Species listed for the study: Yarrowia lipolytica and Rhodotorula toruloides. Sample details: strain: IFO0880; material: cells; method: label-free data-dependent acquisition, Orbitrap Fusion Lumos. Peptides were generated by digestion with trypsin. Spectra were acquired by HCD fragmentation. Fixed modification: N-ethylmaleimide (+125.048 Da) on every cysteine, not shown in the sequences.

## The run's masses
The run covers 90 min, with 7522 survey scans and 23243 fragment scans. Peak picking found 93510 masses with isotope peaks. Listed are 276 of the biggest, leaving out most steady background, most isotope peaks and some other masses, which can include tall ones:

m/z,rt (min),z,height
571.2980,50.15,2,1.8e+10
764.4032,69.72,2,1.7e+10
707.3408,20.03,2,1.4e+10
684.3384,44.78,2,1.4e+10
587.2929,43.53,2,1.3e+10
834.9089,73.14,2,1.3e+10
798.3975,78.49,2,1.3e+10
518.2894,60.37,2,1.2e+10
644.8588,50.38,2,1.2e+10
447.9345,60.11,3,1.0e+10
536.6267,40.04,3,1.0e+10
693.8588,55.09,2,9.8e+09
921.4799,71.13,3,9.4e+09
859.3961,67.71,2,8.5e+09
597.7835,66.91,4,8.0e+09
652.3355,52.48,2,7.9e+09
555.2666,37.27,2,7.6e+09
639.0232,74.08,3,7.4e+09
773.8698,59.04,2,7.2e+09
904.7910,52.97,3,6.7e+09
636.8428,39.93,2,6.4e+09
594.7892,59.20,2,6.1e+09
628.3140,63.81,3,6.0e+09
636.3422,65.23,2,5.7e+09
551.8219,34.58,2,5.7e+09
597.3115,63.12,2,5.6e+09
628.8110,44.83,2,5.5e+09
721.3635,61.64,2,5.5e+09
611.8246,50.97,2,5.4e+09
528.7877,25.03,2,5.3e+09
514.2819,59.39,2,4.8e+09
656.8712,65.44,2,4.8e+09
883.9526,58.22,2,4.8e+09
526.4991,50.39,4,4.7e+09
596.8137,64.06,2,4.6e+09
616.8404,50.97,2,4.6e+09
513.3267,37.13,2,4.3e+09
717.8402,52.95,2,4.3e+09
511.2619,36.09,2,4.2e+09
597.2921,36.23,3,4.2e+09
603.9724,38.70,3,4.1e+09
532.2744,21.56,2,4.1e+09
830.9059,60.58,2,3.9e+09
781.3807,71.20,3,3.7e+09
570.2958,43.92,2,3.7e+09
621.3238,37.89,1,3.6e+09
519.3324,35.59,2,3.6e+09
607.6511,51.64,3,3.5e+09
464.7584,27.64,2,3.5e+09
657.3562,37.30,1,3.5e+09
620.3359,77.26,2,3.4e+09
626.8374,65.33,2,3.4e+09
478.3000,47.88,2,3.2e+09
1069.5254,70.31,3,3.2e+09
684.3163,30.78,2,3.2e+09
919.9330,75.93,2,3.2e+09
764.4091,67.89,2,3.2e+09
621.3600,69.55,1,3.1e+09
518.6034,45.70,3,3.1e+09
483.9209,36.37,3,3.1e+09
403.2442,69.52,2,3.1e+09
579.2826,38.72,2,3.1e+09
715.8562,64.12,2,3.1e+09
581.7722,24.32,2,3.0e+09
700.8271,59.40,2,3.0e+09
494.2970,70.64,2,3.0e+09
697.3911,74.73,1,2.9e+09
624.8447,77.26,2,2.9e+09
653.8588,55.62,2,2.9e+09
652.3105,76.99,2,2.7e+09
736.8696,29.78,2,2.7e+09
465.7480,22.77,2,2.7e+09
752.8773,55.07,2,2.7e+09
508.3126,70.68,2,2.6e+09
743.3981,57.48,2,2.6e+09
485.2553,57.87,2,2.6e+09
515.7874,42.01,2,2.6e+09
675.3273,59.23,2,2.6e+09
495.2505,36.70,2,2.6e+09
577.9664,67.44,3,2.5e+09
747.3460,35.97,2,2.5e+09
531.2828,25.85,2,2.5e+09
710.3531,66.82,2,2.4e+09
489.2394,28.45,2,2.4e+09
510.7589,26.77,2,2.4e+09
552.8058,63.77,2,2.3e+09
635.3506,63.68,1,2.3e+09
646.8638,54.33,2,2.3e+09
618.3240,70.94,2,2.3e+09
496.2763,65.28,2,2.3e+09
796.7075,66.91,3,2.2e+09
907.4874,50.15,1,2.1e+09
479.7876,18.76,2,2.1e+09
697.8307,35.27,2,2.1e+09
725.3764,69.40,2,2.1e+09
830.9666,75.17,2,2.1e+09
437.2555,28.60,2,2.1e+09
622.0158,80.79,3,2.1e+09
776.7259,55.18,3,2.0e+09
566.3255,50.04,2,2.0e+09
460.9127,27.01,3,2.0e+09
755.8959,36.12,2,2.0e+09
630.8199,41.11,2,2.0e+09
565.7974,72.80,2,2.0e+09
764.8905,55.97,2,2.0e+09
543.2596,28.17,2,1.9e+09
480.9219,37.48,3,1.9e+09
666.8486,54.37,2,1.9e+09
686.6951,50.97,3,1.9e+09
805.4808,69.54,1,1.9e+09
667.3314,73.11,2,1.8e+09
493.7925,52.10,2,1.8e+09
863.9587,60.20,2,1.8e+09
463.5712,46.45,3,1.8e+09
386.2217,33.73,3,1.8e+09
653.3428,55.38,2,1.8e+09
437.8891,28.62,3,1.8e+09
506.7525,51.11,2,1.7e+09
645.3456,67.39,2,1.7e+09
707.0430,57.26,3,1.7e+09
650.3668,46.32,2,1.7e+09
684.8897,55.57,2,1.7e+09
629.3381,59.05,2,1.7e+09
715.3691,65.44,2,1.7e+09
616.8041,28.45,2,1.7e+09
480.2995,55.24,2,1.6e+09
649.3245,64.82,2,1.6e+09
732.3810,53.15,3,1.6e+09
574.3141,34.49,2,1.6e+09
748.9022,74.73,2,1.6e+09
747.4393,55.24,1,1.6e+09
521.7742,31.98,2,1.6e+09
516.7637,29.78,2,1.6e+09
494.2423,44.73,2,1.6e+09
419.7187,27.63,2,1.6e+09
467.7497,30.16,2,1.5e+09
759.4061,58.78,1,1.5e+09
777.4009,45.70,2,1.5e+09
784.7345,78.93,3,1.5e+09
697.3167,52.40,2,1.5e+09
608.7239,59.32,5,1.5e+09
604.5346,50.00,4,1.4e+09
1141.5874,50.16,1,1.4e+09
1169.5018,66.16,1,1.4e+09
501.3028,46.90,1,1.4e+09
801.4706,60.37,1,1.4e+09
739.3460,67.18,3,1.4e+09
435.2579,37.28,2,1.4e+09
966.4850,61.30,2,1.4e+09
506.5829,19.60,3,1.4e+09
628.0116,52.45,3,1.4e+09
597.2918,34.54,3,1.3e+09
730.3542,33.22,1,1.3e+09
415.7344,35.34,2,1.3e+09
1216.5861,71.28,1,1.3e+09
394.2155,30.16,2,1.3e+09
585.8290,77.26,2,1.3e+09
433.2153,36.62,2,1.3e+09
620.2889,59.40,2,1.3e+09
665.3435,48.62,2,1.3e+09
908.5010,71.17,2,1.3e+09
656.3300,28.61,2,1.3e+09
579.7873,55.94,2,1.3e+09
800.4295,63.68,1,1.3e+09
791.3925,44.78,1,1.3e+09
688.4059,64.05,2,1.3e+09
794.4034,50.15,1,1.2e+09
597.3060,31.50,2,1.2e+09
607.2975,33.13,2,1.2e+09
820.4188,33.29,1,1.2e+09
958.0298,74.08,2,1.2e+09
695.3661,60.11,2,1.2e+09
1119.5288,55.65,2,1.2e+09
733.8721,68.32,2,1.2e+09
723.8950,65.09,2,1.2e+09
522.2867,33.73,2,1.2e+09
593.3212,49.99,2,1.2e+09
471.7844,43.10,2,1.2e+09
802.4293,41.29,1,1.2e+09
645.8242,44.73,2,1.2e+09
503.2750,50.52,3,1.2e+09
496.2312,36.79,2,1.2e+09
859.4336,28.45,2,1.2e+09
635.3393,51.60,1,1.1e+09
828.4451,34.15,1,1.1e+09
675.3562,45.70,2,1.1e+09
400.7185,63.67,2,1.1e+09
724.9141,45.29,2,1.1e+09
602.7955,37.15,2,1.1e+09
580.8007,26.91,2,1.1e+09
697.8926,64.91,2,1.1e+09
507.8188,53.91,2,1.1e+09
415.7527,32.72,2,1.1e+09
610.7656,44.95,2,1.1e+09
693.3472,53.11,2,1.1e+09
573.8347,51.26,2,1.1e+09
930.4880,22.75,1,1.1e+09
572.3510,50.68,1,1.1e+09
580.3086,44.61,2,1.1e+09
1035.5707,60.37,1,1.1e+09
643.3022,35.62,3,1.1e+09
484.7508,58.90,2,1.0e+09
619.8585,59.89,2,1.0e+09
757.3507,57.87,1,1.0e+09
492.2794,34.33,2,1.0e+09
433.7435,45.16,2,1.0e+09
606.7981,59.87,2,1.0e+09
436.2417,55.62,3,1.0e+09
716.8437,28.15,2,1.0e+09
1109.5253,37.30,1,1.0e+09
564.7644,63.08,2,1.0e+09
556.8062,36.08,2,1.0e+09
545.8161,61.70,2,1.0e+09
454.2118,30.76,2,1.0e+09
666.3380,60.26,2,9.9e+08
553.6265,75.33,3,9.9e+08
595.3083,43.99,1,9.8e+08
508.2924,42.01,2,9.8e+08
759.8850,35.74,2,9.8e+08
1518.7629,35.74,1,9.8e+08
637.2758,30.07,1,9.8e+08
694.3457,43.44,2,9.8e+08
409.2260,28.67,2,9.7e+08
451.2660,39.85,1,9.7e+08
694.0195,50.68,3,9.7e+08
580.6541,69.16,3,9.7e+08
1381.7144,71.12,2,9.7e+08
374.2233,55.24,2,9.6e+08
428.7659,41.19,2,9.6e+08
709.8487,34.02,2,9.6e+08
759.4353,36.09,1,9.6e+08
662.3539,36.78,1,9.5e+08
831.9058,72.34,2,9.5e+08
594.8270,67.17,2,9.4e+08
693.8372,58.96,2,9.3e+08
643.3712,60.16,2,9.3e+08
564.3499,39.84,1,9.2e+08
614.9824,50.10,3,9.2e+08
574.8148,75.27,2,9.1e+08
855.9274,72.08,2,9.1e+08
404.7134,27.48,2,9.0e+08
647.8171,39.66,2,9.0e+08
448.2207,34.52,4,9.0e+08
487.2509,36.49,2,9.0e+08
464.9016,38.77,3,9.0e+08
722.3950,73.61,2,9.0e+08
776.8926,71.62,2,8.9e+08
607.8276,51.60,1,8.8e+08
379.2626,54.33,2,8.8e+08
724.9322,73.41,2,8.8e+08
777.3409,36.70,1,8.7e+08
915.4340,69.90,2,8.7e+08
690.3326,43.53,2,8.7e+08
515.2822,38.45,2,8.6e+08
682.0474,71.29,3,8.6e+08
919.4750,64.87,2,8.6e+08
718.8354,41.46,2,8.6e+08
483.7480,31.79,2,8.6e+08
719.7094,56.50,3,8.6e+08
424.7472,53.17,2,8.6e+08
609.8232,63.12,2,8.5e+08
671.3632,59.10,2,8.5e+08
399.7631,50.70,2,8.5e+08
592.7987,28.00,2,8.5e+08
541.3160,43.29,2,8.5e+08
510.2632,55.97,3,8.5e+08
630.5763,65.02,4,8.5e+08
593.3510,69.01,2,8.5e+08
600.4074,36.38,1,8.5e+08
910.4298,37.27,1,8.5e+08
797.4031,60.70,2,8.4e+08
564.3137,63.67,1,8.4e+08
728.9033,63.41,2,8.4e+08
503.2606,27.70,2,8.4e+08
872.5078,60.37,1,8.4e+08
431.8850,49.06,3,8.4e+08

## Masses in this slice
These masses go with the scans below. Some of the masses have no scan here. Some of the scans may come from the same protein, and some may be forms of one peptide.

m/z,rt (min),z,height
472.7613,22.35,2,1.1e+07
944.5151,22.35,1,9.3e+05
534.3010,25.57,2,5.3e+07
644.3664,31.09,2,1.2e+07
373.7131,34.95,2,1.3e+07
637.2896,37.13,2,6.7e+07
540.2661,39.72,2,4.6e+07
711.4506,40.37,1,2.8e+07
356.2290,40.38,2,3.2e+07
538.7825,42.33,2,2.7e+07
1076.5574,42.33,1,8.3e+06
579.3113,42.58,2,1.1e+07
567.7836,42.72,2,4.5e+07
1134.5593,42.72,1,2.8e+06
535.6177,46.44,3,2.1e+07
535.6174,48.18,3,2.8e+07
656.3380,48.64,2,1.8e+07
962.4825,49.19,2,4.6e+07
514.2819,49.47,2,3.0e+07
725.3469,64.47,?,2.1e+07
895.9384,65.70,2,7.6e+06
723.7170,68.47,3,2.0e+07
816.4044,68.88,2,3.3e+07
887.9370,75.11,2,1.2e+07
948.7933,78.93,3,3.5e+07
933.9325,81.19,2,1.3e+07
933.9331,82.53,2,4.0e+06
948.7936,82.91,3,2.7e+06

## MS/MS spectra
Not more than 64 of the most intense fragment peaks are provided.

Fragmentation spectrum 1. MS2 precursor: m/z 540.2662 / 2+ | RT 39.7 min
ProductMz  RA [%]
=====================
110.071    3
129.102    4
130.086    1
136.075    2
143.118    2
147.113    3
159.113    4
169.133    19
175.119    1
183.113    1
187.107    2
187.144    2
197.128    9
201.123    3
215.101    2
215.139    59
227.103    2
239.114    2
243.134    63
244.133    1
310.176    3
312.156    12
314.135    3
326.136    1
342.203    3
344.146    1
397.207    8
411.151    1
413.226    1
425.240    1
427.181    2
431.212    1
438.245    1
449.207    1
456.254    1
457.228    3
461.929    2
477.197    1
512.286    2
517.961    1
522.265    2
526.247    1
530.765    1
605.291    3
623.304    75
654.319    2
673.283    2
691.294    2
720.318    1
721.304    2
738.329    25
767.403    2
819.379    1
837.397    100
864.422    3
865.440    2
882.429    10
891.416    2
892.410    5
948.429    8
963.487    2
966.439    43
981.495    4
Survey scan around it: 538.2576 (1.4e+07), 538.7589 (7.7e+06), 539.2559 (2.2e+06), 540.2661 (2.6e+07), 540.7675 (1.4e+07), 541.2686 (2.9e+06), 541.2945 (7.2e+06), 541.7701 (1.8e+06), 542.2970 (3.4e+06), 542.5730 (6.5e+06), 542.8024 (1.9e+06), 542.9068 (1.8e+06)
Match: IEVDPESYK
Match probability: 99%
Source protein: urease (FGENESH: predicted gene_15.132, A0A0K3CR89)
Annotation: y1-H2O 129.102; y1-NH3 130.086; immonium Y 136.075; y1 147.113; internal VD-CO 187.107; internal VD 215.101; a2 215.139; internal PE 227.103; b2 243.134; y2 310.176; y5++ 312.156; internal PES 314.135; internal EVD-H2O 326.136; b3 342.203; internal EVD 344.146; y3 397.207; b4 457.228; internal PESY 477.197; y4 526.247; y5-H2O 605.291; y5 623.304; y6-H2O 720.318; y6-NH3 721.304; y6 738.329; y7-H2O 819.379; y7 837.397; y8-H2O 948.429; y8 966.439

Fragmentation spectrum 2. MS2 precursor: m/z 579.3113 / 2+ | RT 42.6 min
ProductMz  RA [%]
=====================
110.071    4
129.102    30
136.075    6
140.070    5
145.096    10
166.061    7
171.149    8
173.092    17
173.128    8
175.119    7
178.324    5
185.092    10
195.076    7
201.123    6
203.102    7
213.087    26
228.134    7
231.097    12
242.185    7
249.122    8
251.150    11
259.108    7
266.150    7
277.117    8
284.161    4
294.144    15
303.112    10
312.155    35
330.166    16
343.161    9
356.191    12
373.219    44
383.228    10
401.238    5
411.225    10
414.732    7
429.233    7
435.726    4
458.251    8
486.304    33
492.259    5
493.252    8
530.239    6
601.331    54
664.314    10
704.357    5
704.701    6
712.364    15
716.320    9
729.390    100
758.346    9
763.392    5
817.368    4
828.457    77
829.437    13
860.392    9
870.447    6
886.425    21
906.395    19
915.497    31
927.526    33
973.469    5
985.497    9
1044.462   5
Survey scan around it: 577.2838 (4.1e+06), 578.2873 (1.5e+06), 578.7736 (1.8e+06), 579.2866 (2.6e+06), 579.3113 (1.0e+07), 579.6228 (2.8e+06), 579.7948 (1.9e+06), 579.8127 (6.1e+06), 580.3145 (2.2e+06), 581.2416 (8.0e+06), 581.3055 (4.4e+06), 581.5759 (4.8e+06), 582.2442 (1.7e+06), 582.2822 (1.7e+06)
Match: ETVVQDLPTR
Match probability: 99%
Source protein: WD-repeat protein mip1 (FGENESH: predicted gene_5.459, A0A0K3CDQ7)
Annotation: internal TV-CO 173.128; y1 175.119; internal TV 201.123; a2 203.102; b2-H2O 213.087; internal VQ 228.134; b2 231.097; b3-H2O 312.155; b3 330.166; internal VQD 343.161; y3-NH3 356.191; y3 373.219; a4 401.238; b4-H2O 411.225; y7++ 414.732; b4 429.233; y4 486.304; y5 601.331; y6-NH3 712.364; y6 729.390; y7 828.457; y8 927.526

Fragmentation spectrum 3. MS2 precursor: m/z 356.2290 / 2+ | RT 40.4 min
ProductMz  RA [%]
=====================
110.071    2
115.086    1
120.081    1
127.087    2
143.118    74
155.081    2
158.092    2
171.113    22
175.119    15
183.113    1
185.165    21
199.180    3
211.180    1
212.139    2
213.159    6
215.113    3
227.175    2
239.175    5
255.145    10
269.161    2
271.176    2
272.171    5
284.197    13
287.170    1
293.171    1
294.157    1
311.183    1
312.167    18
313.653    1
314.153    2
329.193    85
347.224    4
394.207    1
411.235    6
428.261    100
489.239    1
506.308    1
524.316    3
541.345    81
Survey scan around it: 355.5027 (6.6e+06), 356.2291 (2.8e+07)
Match: GLLVGPR
Match probability: 99%
Source protein: Branchpoint-bridging protein (FGENESH: predicted gene_3.493, A0A0K3CG57)
Annotation: internal GP-CO 127.087; a2 143.118; internal GP 155.081; y1-NH3 158.092; b2 171.113; y1 175.119; internal LV-CO 185.165; internal LL-CO 199.180; internal LV 213.159; internal LL 227.175; y2-NH3 255.145; y5++ 271.176; y2 272.171; b3 284.197; y3-H2O 311.183; y3-NH3 312.167; y3 329.193; p-H2O++ 347.224; y4-NH3 411.235; y4 428.261; y5-NH3 524.316; y5 541.345

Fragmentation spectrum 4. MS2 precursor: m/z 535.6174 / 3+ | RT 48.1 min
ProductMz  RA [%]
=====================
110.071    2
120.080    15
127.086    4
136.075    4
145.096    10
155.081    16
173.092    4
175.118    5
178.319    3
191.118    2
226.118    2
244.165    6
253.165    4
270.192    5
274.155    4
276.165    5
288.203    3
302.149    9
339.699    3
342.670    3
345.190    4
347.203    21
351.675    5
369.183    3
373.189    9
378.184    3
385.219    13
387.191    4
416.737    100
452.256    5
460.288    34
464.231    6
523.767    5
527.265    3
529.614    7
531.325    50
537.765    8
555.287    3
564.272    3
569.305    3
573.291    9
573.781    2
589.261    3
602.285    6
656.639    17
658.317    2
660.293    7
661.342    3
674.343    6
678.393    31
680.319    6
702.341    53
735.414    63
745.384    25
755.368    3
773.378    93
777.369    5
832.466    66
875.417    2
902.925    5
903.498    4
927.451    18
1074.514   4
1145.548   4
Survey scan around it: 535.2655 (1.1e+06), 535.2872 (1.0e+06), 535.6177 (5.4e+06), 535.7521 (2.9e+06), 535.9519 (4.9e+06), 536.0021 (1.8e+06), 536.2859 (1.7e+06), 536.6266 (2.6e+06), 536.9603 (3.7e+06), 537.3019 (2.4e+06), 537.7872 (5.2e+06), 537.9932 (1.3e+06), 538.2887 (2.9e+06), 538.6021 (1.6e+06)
Match: IRN(+0.98)STEAPGFALATR
Match probability: 99%
Source protein: 50S ribosomal protein L22 (FGENESH: predicted gene_11.79, A0A0K3CLZ4)
Annotation: immonium F 120.080; b2-NH3++ 127.086; internal AT-CO 145.096; internal PG 155.081; internal AT 173.092; y1 175.118; internal APG 226.118; b2-NH3 253.165; b2 270.192; y2 276.165; internal PGF 302.149; y6++ 339.699; b6-H2O++ 342.670; y3 347.203; b6++ 351.675; internal APGF 373.189; b7-H2O++ 378.184; b3 385.219; b7++ 387.191; y8++ 416.737; y9++ 452.256; y4 460.288; b9++ 464.231; p-H2O+++ 529.614; y5 531.325; b10++ 537.765; b5-H2O 555.287; b11-H2O++ 564.272; a6 674.343; y6 678.393; b6 702.341; y7 735.414; a7 745.384; b7-H2O 755.368; b7 773.378; y8 832.466; y9 903.498; b9 927.451; b10 1074.514; b11 1145.548

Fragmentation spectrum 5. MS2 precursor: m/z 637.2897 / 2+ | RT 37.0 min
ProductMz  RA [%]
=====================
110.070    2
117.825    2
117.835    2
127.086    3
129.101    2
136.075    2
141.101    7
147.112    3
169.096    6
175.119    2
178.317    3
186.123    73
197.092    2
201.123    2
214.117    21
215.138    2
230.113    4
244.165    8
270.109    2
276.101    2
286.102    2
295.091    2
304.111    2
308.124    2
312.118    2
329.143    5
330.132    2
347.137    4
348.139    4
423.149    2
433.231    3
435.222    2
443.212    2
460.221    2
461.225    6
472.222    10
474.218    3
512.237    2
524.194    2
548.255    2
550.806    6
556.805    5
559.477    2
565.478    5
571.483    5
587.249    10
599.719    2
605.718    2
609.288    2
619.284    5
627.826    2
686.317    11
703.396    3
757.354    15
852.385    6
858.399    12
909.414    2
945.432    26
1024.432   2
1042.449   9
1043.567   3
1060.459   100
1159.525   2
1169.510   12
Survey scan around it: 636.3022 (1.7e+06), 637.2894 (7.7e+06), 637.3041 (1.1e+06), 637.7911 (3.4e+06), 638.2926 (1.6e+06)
Match: NVDSTAVDCPK
Match probability: 99%
Source protein: DNA-directed RNA polymerase subunit (FGENESH: predicted gene_15.13, A0A061BFK7)
Annotation: y1-H2O 129.101; y1 147.112; a2 186.123; b2-NH3 197.092; b2 214.117; y2 244.165; internal DST-H2O 286.102; internal DST 304.111; b3-NH3 312.118; b3 329.143; y3 472.222; y4 587.249; y5 686.317; y6 757.354; y7 858.399; y8 945.432; y9-H2O 1042.449; y9 1060.459; y10 1159.525

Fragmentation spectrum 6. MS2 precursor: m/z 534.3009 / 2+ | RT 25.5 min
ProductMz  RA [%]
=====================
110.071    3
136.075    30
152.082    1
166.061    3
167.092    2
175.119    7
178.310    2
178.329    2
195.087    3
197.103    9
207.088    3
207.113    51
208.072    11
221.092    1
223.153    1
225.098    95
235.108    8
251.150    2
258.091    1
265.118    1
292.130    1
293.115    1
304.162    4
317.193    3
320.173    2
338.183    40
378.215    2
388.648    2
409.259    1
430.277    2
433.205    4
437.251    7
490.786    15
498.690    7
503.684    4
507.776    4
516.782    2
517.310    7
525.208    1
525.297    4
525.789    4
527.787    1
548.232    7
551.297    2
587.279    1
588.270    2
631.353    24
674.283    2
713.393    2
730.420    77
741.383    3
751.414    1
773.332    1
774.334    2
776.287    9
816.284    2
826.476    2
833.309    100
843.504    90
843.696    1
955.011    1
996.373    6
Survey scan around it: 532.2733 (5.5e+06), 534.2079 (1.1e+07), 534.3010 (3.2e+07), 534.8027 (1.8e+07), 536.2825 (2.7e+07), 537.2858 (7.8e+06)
Match: SHIVNSLAAR
Match probability: 99%
Source protein: Peroxisomal ATPase PEX1 (FGENESH: predicted gene_9.168, A0A0K3CP52)
Annotation: immonium H 110.071; y1 175.119; a2 197.103; b2-H2O 207.088; b2 225.098; internal HI 251.150; y3 317.193; b3-H2O 320.173; b3 338.183; a4 409.259; y4 430.277; b4 437.251; y9++ 490.786; y5 517.310; p-H2O++ 525.297; p-NH3++ 525.789; b5 551.297; y6 631.353; y7-NH3 713.393; y7 730.420; b7 751.414; y8-NH3 826.476; y8 843.504
Probably co-isolated: AYGCDEER, 2+, precursor 534.21. Ions: b2 235.108; b3 292.130; y2 304.162; y3 433.205; y4 548.232; y5 776.287; y6 833.309; y7 996.373

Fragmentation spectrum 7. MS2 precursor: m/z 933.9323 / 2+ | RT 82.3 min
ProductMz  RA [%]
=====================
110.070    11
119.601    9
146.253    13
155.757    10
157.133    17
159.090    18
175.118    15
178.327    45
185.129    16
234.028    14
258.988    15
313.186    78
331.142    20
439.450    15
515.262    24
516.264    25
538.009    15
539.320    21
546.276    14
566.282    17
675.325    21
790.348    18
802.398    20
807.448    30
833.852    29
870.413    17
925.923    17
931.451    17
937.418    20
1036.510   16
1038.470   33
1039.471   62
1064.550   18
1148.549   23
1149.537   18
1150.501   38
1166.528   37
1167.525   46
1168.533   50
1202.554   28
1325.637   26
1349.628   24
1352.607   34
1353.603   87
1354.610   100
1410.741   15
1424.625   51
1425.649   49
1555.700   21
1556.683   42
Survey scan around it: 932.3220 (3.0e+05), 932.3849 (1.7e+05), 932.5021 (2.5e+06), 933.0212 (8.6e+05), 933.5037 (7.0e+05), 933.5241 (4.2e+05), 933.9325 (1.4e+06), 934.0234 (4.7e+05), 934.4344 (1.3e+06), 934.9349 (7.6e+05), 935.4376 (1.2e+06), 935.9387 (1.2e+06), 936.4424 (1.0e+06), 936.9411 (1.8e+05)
Match: AIQMAWQTFDEWNAR
Match probability: 99%
Source protein: PH domain-containing protein (FGENESH: predicted gene_16.40, A0A0K3CQ73)
Annotation: a2 157.133; immonium W 159.090; y1 175.118; b2 185.129; b3 313.186; internal QMA 331.142; b5 515.262; y4 546.276; y5 675.325; y6 790.348; y7 937.418; y8 1038.470; y9 1166.528; y9 M+1 1167.525; y9 M+2 1168.533; y10 1352.607

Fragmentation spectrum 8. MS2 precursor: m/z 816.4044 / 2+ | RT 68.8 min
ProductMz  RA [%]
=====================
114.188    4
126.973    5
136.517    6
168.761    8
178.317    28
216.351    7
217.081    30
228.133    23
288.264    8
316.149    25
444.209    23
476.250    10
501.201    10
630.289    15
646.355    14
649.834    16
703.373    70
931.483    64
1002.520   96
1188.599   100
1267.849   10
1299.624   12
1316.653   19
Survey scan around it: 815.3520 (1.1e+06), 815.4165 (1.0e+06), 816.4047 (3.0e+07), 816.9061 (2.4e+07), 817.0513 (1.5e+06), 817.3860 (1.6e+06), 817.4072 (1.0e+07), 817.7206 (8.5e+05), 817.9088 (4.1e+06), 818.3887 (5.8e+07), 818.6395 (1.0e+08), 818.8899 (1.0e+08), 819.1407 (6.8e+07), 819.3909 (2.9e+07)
Match: SEVQWADIGGLTEAR
Match probability: 99%
Source protein: Peroxisomal ATPase PEX1 (FGENESH: predicted gene_9.168, A0A0K3CP52)
Annotation: b2 217.081; internal VQ 228.133; b3 316.149; b4 444.209; y4 476.250; b5 630.289; y6 646.355; y12-H2O++ 649.834; y7 703.373; y9 931.483; y10 1002.520; y11 1188.599; y12-NH3 1299.624; y12 1316.653

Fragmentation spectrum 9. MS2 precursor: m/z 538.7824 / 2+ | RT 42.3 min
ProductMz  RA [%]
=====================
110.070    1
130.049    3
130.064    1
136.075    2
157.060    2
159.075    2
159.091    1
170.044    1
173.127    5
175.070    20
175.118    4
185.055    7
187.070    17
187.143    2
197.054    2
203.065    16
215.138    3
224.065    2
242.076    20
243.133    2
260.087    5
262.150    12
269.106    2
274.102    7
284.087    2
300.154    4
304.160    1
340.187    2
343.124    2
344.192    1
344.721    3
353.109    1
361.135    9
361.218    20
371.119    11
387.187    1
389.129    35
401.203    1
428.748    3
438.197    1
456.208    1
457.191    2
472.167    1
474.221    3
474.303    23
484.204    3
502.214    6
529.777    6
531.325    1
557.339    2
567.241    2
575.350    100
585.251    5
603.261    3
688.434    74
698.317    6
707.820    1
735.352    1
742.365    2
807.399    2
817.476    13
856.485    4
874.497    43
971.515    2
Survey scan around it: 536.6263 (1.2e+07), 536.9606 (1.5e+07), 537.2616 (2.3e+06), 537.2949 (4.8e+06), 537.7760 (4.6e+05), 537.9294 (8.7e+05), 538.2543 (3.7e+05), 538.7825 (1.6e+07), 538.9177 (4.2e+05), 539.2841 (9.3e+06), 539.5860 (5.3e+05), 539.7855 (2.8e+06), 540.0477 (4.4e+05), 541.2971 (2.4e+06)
Match: DSGEITIVSR
Match probability: 99%
Source protein: Uncharacterized protein (FGENESH: predicted gene_5.58, A0A0K3CDI3)
Annotation: internal GE-CO 159.075; a2 175.070; y1 175.118; b2-H2O 185.055; internal GE 187.070; internal IT-CO 187.143; b2 203.065; internal IT 215.138; b3-H2O 242.076; internal EI 243.133; b3 260.087; y2 262.150; internal SGE 274.102; internal GEI 300.154; y3-NH3 344.192; y6++ 344.721; a4 361.135; y3 361.218; b4-H2O 371.119; internal SGEI 387.187; b4 389.129; internal GEIT 401.203; y8-H2O++ 428.748; a5 474.221; y4 474.303; b5-H2O 484.204; b5 502.214; p-H2O++ 529.777; y5-H2O 557.339; y5 575.350; b6-H2O 585.251; b6 603.261; y6 688.434; y7 817.476; y8-H2O 856.485; y8 874.497

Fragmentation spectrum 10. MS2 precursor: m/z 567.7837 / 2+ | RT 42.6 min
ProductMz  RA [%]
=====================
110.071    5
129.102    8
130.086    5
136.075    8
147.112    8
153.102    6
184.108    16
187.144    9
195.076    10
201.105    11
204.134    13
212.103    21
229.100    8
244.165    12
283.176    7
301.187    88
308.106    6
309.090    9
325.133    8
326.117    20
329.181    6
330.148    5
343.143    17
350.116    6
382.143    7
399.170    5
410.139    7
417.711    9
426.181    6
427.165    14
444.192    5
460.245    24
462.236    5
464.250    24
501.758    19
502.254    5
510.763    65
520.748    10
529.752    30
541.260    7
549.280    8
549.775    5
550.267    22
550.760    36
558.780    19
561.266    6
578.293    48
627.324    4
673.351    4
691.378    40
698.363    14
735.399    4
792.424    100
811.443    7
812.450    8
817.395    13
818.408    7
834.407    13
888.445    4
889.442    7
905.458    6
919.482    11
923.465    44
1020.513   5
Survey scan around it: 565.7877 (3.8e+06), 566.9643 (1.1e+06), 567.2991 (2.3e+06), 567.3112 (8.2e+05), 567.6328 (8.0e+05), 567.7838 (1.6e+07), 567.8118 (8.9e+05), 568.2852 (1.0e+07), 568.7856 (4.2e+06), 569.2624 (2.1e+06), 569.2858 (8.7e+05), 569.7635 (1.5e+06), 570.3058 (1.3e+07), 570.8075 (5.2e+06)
Match: NPMTINYPGK
Match probability: 99%
Source protein: PH domain-containing protein (FGENESH: predicted gene_16.40, A0A0K3CQ73)
Annotation: y1-H2O 129.102; y1-NH3 130.086; immonium Y 136.075; y1 147.112; a2 184.108; b2-NH3 195.076; internal PM-CO 201.105; y2 204.134; b2 212.103; internal PM 229.100; y3-H2O 283.176; y3 301.187; b3-H2O 325.133; b3-NH3 326.117; internal TIN 329.181; internal PMT 330.148; b3 343.143; b4-H2O 426.181; b4-NH3 427.165; b4 444.192; y8++ 462.236; y4 464.250; y9-H2O++ 501.758; y9-NH3++ 502.254; y9++ 510.763; p-H2O++ 558.780; y5-NH3 561.266; y5 578.293; y6 691.378; y7 792.424; y8-H2O 905.458; y8 923.465; y9 1020.513

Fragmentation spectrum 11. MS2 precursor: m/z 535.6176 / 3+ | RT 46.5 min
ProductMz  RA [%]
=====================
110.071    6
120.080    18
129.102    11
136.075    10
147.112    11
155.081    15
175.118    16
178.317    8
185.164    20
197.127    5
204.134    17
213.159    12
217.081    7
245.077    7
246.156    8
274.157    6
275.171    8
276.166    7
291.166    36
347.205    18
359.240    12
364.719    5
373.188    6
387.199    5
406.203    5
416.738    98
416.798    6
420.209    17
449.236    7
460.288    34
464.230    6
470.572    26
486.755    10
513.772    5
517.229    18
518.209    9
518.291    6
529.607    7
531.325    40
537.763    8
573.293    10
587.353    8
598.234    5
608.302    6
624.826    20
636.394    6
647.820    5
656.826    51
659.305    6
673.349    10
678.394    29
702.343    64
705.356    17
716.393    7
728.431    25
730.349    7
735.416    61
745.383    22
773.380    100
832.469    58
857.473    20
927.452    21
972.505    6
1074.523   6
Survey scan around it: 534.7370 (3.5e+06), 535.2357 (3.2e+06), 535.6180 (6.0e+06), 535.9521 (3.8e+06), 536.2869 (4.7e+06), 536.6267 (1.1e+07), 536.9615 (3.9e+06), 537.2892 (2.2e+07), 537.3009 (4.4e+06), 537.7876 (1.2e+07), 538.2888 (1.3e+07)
The same precursor as scan 4, but 2 min earlier. The peaks in common include that scan's y2, y3, y4, y5, y6, y7, y8 and y8++.
Match: IRN(+0.98)STEAPGFALATR
Match probability: 90%
Source protein: 50S ribosomal protein L22 (FGENESH: predicted gene_11.79, A0A0K3CLZ4)
Annotation: immonium F 120.080; internal PG 155.081; y1 175.118; y2 276.166; y3 347.205; internal APGF 373.188; y8++ 416.738; y4 460.288; b9++ 464.230; y5 531.325; b10++ 537.763; b13-NH3++ 656.826; y6 678.394; b6 702.343; y7 735.416; a7 745.383; b7 773.380; y8 832.469; b9 927.452; b10 1074.523

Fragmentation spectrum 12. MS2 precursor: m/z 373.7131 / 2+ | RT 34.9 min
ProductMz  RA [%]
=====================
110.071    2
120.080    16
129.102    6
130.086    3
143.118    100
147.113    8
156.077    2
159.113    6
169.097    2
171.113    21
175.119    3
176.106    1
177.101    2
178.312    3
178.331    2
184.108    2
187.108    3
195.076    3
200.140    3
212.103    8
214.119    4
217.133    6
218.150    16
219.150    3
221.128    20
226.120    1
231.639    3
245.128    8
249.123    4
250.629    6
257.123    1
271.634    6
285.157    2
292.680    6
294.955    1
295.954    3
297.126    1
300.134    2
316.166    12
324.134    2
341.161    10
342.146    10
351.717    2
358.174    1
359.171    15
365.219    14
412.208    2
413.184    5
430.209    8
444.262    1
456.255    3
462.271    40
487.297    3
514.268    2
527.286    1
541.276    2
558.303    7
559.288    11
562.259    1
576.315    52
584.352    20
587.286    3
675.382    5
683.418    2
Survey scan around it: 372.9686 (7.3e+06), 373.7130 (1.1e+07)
Match: AVNPFAK
Match probability: 99%
Source protein: Uncharacterized protein (FGENESH: predicted gene_5.58, A0A0K3CDI3)
Annotation: immonium F 120.080; y1-H2O 129.102; y1-NH3 130.086; a2 143.118; y1 147.113; b2 171.113; internal NP-CO 184.108; y2-H2O 200.140; internal NP 212.103; internal VN 214.119; internal PF-CO 217.133; y2 218.150; y4++ 231.639; internal PF 245.128; b3 285.157; internal PFA 316.166; internal NPF 359.171; y3 365.219; internal NPFA 430.209; y4-H2O 444.262; y4 462.271; y5-NH3 559.288; y5 576.315; y6 675.382

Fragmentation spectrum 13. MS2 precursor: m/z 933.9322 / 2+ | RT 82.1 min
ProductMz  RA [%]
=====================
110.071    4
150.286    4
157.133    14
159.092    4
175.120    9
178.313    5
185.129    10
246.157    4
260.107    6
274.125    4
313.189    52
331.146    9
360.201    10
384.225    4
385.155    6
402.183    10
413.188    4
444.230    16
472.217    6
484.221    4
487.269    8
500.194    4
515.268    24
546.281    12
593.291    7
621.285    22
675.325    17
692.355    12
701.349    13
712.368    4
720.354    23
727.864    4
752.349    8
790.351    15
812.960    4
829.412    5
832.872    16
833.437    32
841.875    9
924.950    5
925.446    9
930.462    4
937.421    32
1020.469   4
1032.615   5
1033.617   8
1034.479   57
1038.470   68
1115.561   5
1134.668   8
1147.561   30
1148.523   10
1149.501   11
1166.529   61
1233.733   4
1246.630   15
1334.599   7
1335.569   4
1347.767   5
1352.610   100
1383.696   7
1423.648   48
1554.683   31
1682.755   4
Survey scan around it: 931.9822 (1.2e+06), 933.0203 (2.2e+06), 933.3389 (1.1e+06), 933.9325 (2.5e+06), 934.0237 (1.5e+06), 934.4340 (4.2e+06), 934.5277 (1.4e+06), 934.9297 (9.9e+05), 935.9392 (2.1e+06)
Same precursor as scan 7 and at about the same time. Recurring here: scan 7's y1, y4, y5, y6, y7, y8, y9 and y10.
Match: AIQMAWQTFDEWNAR
Match probability: 99%
Source protein: PH domain-containing protein (FGENESH: predicted gene_16.40, A0A0K3CQ73)
Annotation: a2 157.133; immonium W 159.092; y1 175.120; b2 185.129; y2 246.157; internal QM 260.107; b3 313.189; internal QMA 331.146; y3 360.201; b4 444.230; a5 487.269; b5 515.268; y4 546.281; y5 675.325; b6 701.349; y6 790.351; b7 829.412; y13-H2O++ 832.872; y13++ 841.875; b8 930.462; y7 937.421; y8 1038.470; y9-H2O 1148.523; y9-NH3 1149.501; y9 1166.529; y10-H2O 1334.599; y10 1352.610; y11 1423.648; y12 1554.683; y13 1682.755
Probably co-isolated: CALAHVLPGQPMSFDR, 2+, precursor 933.95. Ions: b3 413.188; b5 621.285; b6 720.354; y6 752.349; b7 833.437; y9 1034.479; y10 1147.561; y11 1246.630; y12 1383.696

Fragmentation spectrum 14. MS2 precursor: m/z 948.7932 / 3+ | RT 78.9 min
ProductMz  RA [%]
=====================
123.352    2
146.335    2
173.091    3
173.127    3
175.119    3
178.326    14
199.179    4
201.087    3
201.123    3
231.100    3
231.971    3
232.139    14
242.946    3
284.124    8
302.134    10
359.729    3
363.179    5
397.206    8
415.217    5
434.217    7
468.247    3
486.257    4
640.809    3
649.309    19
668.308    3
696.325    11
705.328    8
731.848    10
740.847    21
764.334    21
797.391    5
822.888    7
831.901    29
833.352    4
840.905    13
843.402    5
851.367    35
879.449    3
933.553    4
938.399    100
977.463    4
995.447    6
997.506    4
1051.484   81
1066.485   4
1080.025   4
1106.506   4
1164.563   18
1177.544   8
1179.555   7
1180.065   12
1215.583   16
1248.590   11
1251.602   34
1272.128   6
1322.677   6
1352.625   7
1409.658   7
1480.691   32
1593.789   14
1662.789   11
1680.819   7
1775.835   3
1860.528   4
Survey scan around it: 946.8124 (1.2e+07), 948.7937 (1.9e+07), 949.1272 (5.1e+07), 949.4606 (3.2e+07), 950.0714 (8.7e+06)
Match: AETIAAEDVLHDSGAISIISSDSQAMGR
Match probability: 99%
Source protein: urease (FGENESH: predicted gene_15.132, A0A0K3CR89)
Annotation: a2 173.091; internal IS-CO 173.127; y1 175.119; b2 201.087; internal IS 201.123; y2 232.139; b3-H2O 284.124; b3 302.134; y3 363.179; b4-H2O 397.206; b4 415.217; y4 434.217; b5-H2O 468.247; b5 486.257; y6 649.309; b14-H2O++ 696.325; b14++ 705.328; b15-H2O++ 731.848; b15++ 740.847; y7 764.334; b16++ 797.391; b17-H2O++ 831.901; y8-H2O 833.352; b17++ 840.905; y8 851.367; y9 938.399; b20++ 997.506; y10 1051.484; y21++ 1080.025; y11 1164.563; y23++ 1180.065; y24++ 1215.583; y12 1251.602; y25++ 1272.128; b13 1352.625; b14 1409.658; b15 1480.691; b16 1593.789; b17-H2O 1662.789; b17 1680.819

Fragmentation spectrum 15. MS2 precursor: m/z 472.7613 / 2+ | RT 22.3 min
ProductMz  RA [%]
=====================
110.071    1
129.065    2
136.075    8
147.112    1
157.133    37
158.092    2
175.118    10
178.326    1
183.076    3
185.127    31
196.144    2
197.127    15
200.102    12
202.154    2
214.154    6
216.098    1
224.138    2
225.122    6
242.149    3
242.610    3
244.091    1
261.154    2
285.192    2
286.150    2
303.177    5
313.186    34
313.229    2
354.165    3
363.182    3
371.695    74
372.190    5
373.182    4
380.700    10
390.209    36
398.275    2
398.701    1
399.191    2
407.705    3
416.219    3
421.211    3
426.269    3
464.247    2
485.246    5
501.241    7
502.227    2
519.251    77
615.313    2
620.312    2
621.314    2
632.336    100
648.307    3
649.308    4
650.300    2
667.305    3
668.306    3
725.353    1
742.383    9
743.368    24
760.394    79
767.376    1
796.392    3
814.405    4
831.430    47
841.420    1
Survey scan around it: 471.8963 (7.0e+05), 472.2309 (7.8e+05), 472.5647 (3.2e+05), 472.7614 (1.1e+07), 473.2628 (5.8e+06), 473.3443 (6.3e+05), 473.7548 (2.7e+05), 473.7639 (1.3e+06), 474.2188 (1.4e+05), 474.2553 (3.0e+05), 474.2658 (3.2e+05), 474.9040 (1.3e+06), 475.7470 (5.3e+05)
Match: LAQIESQR
Match probability: 99%
Source protein: Uncharacterized protein (FGENESH: predicted gene_5.58, A0A0K3CDI3)
Annotation: a2 157.133; y1-NH3 158.092; y1 175.118; b2 185.127; internal AQ 200.102; internal QI-CO 214.154; internal SQ 216.098; internal QI 242.149; a3 285.192; y2-NH3 286.150; y2 303.177; b3 313.186; y6-H2O++ 371.695; y6-NH3++ 372.190; y3-NH3 373.182; y6++ 380.700; y3 390.209; a4 398.275; y7-NH3++ 407.705; y7++ 416.219; b4 426.269; p-NH3++ 464.247; y4-H2O 501.241; y4-NH3 502.227; y4 519.251; y5-NH3 615.313; y5 632.336; y6-H2O 742.383; y6-NH3 743.368; y6 760.394; y7-NH3 814.405; y7 831.430

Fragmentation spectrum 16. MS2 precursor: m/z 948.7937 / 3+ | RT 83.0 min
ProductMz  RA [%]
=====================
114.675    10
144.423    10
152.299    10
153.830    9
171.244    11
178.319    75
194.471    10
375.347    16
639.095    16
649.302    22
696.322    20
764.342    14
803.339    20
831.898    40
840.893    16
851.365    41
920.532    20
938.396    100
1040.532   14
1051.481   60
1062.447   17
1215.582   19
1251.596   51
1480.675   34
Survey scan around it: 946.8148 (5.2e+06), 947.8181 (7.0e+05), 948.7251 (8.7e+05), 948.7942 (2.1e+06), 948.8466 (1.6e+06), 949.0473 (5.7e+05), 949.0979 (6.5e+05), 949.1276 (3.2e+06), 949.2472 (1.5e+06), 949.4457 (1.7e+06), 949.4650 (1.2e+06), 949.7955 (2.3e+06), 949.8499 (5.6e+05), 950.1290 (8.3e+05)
The same precursor as scan 14, but 4 min later. Recurring here: that scan's b17++, y6, y7, y8, y9, y10, y12 and y24++.
Match: AETIAAEDVLHDSGAISIISSDSQAMGR
Match probability: 90%
Source protein: urease (FGENESH: predicted gene_15.132, A0A0K3CR89)
Annotation: y6 649.302; b14-H2O++ 696.322; y7 764.342; b17-H2O++ 831.898; b17++ 840.893; y8 851.365; y9 938.396; y10 1051.481; y24++ 1215.582; y12 1251.596; b15 1480.675

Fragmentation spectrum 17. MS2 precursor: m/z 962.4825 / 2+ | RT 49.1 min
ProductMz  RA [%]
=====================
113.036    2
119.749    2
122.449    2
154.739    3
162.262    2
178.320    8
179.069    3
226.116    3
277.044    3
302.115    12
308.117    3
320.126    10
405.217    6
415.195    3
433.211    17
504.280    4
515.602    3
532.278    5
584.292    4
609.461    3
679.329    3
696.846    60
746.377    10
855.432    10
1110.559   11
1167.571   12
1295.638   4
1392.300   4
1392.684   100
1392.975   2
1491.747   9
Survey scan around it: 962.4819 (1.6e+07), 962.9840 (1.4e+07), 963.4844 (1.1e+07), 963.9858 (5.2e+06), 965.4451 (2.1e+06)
Match: TSMIVPQGPTGPPSGPSSAR
Match probability: 90%
Source protein: Uncharacterized protein (FGENESH: predicted gene_5.58, A0A0K3CDI3)
Annotation: internal PQ 226.116; b3-H2O 302.115; b3 320.126; a4 405.217; b4-H2O 415.195; b4 433.211; b5 532.278; y13++ 584.292; y15++ 696.846; y16++ 746.377; y9 855.432; y12 1110.559; y13 1167.571; y14 1295.638; y15 1392.684; y16 1491.747

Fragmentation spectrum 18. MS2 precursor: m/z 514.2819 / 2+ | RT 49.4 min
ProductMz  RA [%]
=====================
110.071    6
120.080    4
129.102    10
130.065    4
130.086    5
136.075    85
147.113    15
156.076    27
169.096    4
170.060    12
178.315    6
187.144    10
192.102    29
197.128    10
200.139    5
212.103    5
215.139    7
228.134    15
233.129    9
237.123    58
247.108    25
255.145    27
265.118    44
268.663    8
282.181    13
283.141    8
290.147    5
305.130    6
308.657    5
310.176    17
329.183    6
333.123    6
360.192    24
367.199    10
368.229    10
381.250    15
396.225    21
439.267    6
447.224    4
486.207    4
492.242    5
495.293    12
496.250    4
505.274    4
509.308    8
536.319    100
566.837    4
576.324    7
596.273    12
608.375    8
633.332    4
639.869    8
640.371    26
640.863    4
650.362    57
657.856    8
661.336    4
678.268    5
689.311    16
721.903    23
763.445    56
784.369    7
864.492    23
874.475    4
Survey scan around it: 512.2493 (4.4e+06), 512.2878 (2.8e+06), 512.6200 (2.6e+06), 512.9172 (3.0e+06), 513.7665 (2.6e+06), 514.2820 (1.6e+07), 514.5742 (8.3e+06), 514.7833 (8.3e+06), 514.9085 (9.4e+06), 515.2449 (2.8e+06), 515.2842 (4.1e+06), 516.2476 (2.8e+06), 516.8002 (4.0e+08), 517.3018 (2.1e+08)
Match: YTINPAIVH
Match probability: 99%
Source protein: urease (FGENESH: predicted gene_15.132, A0A0K3CR89)
Annotation: immonium H 110.071; immonium Y 136.075; y1 156.076; internal PA 169.096; internal TI-CO 187.144; internal TI-H2O 197.128; internal IN-CO 200.139; internal NP 212.103; internal TI 215.139; internal IN 228.134; a2 237.123; b2-H2O 247.108; y2 255.145; b2 265.118; y5++ 268.663; internal PAI 282.181; internal NPA 283.141; internal TIN 329.183; b3-H2O 360.192; y3 368.229; internal PAIV 381.250; internal INPA 396.225; y4 439.267; b4 492.242; p-H2O++ 505.274; y5 536.319; y6-NH3 633.332; y6 650.362; y7 763.445; y8 864.492

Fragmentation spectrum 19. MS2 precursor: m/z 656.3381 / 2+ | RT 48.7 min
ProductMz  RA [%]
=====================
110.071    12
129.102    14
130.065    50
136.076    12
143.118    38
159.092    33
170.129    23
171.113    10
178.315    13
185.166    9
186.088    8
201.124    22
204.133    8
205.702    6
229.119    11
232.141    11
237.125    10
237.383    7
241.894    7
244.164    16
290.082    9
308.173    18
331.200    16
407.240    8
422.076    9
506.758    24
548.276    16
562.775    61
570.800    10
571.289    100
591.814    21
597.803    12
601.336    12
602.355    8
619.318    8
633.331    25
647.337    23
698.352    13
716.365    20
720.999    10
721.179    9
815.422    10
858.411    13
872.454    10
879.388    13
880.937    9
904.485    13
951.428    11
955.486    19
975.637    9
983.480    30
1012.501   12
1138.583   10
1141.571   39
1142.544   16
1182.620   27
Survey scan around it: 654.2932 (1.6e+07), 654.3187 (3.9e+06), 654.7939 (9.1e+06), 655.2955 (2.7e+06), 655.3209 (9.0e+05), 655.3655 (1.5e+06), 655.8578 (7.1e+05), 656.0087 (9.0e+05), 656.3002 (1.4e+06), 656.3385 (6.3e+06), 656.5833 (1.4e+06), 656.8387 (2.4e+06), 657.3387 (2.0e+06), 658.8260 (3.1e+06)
Match: not identified

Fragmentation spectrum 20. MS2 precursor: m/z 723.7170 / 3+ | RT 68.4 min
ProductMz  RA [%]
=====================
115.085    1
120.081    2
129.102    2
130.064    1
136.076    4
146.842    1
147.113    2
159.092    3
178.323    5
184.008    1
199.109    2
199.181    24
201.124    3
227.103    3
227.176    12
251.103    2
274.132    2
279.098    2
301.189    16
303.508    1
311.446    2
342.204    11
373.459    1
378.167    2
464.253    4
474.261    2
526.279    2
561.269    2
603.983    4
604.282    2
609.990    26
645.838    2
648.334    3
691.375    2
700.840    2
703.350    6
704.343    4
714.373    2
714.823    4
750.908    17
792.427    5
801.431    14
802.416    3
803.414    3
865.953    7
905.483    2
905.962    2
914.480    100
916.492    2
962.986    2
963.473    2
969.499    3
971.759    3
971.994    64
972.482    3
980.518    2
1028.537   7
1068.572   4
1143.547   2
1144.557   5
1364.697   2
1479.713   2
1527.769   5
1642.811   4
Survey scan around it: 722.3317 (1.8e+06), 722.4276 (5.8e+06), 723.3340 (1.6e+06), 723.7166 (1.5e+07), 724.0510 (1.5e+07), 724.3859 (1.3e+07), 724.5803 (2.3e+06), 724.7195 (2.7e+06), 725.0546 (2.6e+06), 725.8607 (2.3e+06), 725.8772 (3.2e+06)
Compared with scan 10, this peptide measures about 1034.58 Da heavier. Shared peaks include scan 10's y1, y3, y4, y6 and y7.
Match: LLDPETPLRNPMTINYPGK
Match probability: 99%
Source protein: PH domain-containing protein (FGENESH: predicted gene_16.40, A0A0K3CQ73)
Annotation: y1-H2O 129.102; immonium Y 136.076; y1 147.113; internal TP 199.109; a2 199.181; internal PE 227.103; b2 227.176; y3 301.189; b3 342.204; y4 464.253; y5-NH3 561.269; y16+++ 609.990; y11++ 645.838; y17+++ 648.334; y6 691.375; y13++ 750.908; y7 792.427; y14++ 801.431; y15++ 865.953; y16-NH3++ 905.962; y16++ 914.480; y17-H2O++ 962.986; y17-NH3++ 963.473; y17++ 971.994; y18++ 1028.537

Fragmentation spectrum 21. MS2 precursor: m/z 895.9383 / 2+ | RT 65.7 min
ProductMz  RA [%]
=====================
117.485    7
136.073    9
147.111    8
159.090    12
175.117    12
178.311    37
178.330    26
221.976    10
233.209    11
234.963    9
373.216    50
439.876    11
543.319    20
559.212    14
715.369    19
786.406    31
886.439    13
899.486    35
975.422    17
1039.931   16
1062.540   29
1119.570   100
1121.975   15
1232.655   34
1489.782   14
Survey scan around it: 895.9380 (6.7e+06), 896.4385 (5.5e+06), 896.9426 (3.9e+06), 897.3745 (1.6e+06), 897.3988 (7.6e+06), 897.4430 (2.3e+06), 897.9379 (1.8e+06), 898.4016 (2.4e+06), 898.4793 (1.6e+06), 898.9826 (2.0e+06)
Match: WDEQIGYIAGDAVPTR
Match probability: 99%
Source protein: WD-repeat protein mip1 (FGENESH: predicted gene_5.459, A0A0K3CDQ7)
Annotation: immonium Y 136.073; immonium W 159.090; y1 175.117; y3 373.216; y5 543.319; b4 559.212; y7 715.369; y8 786.406; y9 899.486; y10 1062.540; y11 1119.570; y12 1232.655

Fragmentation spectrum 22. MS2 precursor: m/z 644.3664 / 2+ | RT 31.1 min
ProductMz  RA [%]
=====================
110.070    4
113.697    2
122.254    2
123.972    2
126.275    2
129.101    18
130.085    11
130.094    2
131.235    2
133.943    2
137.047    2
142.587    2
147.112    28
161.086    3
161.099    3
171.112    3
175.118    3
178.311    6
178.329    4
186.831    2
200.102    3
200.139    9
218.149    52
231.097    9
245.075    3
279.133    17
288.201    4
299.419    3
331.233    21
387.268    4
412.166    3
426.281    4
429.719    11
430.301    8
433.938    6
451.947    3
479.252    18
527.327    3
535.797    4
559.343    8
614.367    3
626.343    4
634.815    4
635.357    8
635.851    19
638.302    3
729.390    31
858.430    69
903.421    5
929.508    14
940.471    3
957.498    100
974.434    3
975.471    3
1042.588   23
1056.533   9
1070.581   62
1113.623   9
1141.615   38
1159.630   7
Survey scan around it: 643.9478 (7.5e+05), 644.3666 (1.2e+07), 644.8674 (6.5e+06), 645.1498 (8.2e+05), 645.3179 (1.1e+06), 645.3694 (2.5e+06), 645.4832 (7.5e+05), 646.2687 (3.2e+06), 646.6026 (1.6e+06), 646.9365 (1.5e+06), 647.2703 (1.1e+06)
Match: RAVVTSDEVIAK
Match probability: 99%
Source protein: Uncharacterized protein (FGENESH: predicted gene_5.58, A0A0K3CDI3)
Annotation: y1-H2O 129.101; y1-NH3 130.085; y1 147.112; internal AV 171.112; y2-H2O 200.139; y2 218.149; internal DE 245.075; y3 331.233; b4 426.281; b8++ 429.719; y4 430.301; b9++ 479.252; b5 527.327; b10++ 535.797; y5 559.343; b6 614.367; p-H2O++ 635.357; p-NH3++ 635.851; b7 729.390; b8 858.430; a9 929.508; b9-NH3 940.471; b9 957.498; a10 1042.588; b10 1070.581; a11 1113.623; b11 1141.615

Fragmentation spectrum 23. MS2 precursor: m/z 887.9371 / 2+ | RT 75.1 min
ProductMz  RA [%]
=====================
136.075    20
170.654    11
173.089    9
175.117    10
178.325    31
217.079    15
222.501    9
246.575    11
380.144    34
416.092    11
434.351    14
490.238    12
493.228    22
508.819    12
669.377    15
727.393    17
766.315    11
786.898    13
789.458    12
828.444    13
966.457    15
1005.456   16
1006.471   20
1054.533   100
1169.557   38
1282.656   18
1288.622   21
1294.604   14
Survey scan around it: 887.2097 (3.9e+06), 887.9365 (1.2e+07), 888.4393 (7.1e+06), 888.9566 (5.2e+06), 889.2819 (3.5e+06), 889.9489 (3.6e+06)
Match: SEYLLDPETPLRNPM
Match probability: 99%
Source protein: PH domain-containing protein (FGENESH: predicted gene_16.40, A0A0K3CQ73)
Annotation: immonium Y 136.075; b2 217.079; b3 380.144; b4 493.228; y6 727.393; y7 828.444; y9 1054.533; y10 1169.557; y11 1282.656

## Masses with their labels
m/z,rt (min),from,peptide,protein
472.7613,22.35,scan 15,LAQIESQR,Uncharacterized protein (A0A0K3CDI3)
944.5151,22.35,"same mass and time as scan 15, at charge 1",LAQIESQR,Uncharacterized protein (A0A0K3CDI3)
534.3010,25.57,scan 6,SHIVNSLAAR,Peroxisomal ATPase PEX1 (A0A0K3CP52)
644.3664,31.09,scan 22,RAVVTSDEVIAK,Uncharacterized protein (A0A0K3CDI3)
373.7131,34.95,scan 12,AVNPFAK,Uncharacterized protein (A0A0K3CDI3)
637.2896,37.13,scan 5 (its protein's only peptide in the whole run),NVDSTAVDCPK,DNA-directed RNA polymerase subunit (A0A061BFK7) (rests on one peptide)
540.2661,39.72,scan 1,IEVDPESYK,urease (A0A0K3CR89)
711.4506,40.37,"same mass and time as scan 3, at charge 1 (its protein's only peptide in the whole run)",GLLVGPR,Branchpoint-bridging protein (A0A0K3CG57) (rests on one peptide)
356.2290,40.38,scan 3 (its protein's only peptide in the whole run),GLLVGPR,Branchpoint-bridging protein (A0A0K3CG57) (rests on one peptide)
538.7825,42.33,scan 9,DSGEITIVSR,Uncharacterized protein (A0A0K3CDI3)
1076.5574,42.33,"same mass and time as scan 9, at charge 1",DSGEITIVSR,Uncharacterized protein (A0A0K3CDI3)
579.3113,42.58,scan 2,ETVVQDLPTR,WD-repeat protein mip1 (A0A0K3CDQ7)
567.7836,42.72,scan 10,NPMTINYPGK,PH domain-containing protein (A0A0K3CQ73)
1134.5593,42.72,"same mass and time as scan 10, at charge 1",NPMTINYPGK,PH domain-containing protein (A0A0K3CQ73)
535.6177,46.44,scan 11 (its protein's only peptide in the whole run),IRN(+0.98)STEAPGFALATR,50S ribosomal protein L22 (A0A0K3CLZ4) (rests on one peptide)
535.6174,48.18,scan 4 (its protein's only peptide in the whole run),IRN(+0.98)STEAPGFALATR,50S ribosomal protein L22 (A0A0K3CLZ4) (rests on one peptide)
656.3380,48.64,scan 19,unknown,-
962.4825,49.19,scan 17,TSMIVPQGPTGPPSGPSSAR,Uncharacterized protein (A0A0K3CDI3)
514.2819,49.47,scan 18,YTINPAIVH,urease (A0A0K3CR89)
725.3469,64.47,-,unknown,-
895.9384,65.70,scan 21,WDEQIGYIAGDAVPTR,WD-repeat protein mip1 (A0A0K3CDQ7)
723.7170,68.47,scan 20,LLDPETPLRNPMTINYPGK,PH domain-containing protein (A0A0K3CQ73)
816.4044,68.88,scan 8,SEVQWADIGGLTEAR,Peroxisomal ATPase PEX1 (A0A0K3CP52)
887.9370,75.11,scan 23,SEYLLDPETPLRNPM,PH domain-containing protein (A0A0K3CQ73)
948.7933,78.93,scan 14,AETIAAEDVLHDSGAISIISSDSQAMGR,urease (A0A0K3CR89)
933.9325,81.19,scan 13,AIQMAWQTFDEWNAR,PH domain-containing protein (A0A0K3CQ73)
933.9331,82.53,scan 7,AIQMAWQTFDEWNAR,PH domain-containing protein (A0A0K3CQ73)
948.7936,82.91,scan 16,AETIAAEDVLHDSGAISIISSDSQAMGR,urease (A0A0K3CR89)

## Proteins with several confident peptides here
- Scans 1, 14, 16 and 18: 3 peptides of urease (FGENESH: predicted gene_15.132, A0A0K3CR89). These scans cover residues 621-648, 709-717 and 836-844 of its 869 residues.
- Scans 2 and 21: 2 peptides of WD-repeat protein mip1 (FGENESH: predicted gene_5.459, A0A0K3CDQ7). These scans cover residues 1152-1167 and 1297-1306 of its 1509 residues.
- Scans 6 and 8: 2 peptides of Peroxisomal ATPase PEX1 (FGENESH: predicted gene_9.168, A0A0K3CP52). These scans cover residues 425-434 and 687-701 of its 1056 residues.
- Scans 7, 10, 13, 20 and 23: 4 peptides of PH domain-containing protein (FGENESH: predicted gene_16.40, A0A0K3CQ73). These scans cover residues 238-252 and 284-305 of its 633 residues.
- Scans 9, 12, 15, 17 and 22: 5 peptides of Uncharacterized protein (FGENESH: predicted gene_5.58, A0A0K3CDI3). These scans cover residues 349-368, 461-468, 784-795, 885-894 and 1691-1697 of its 1955 residues.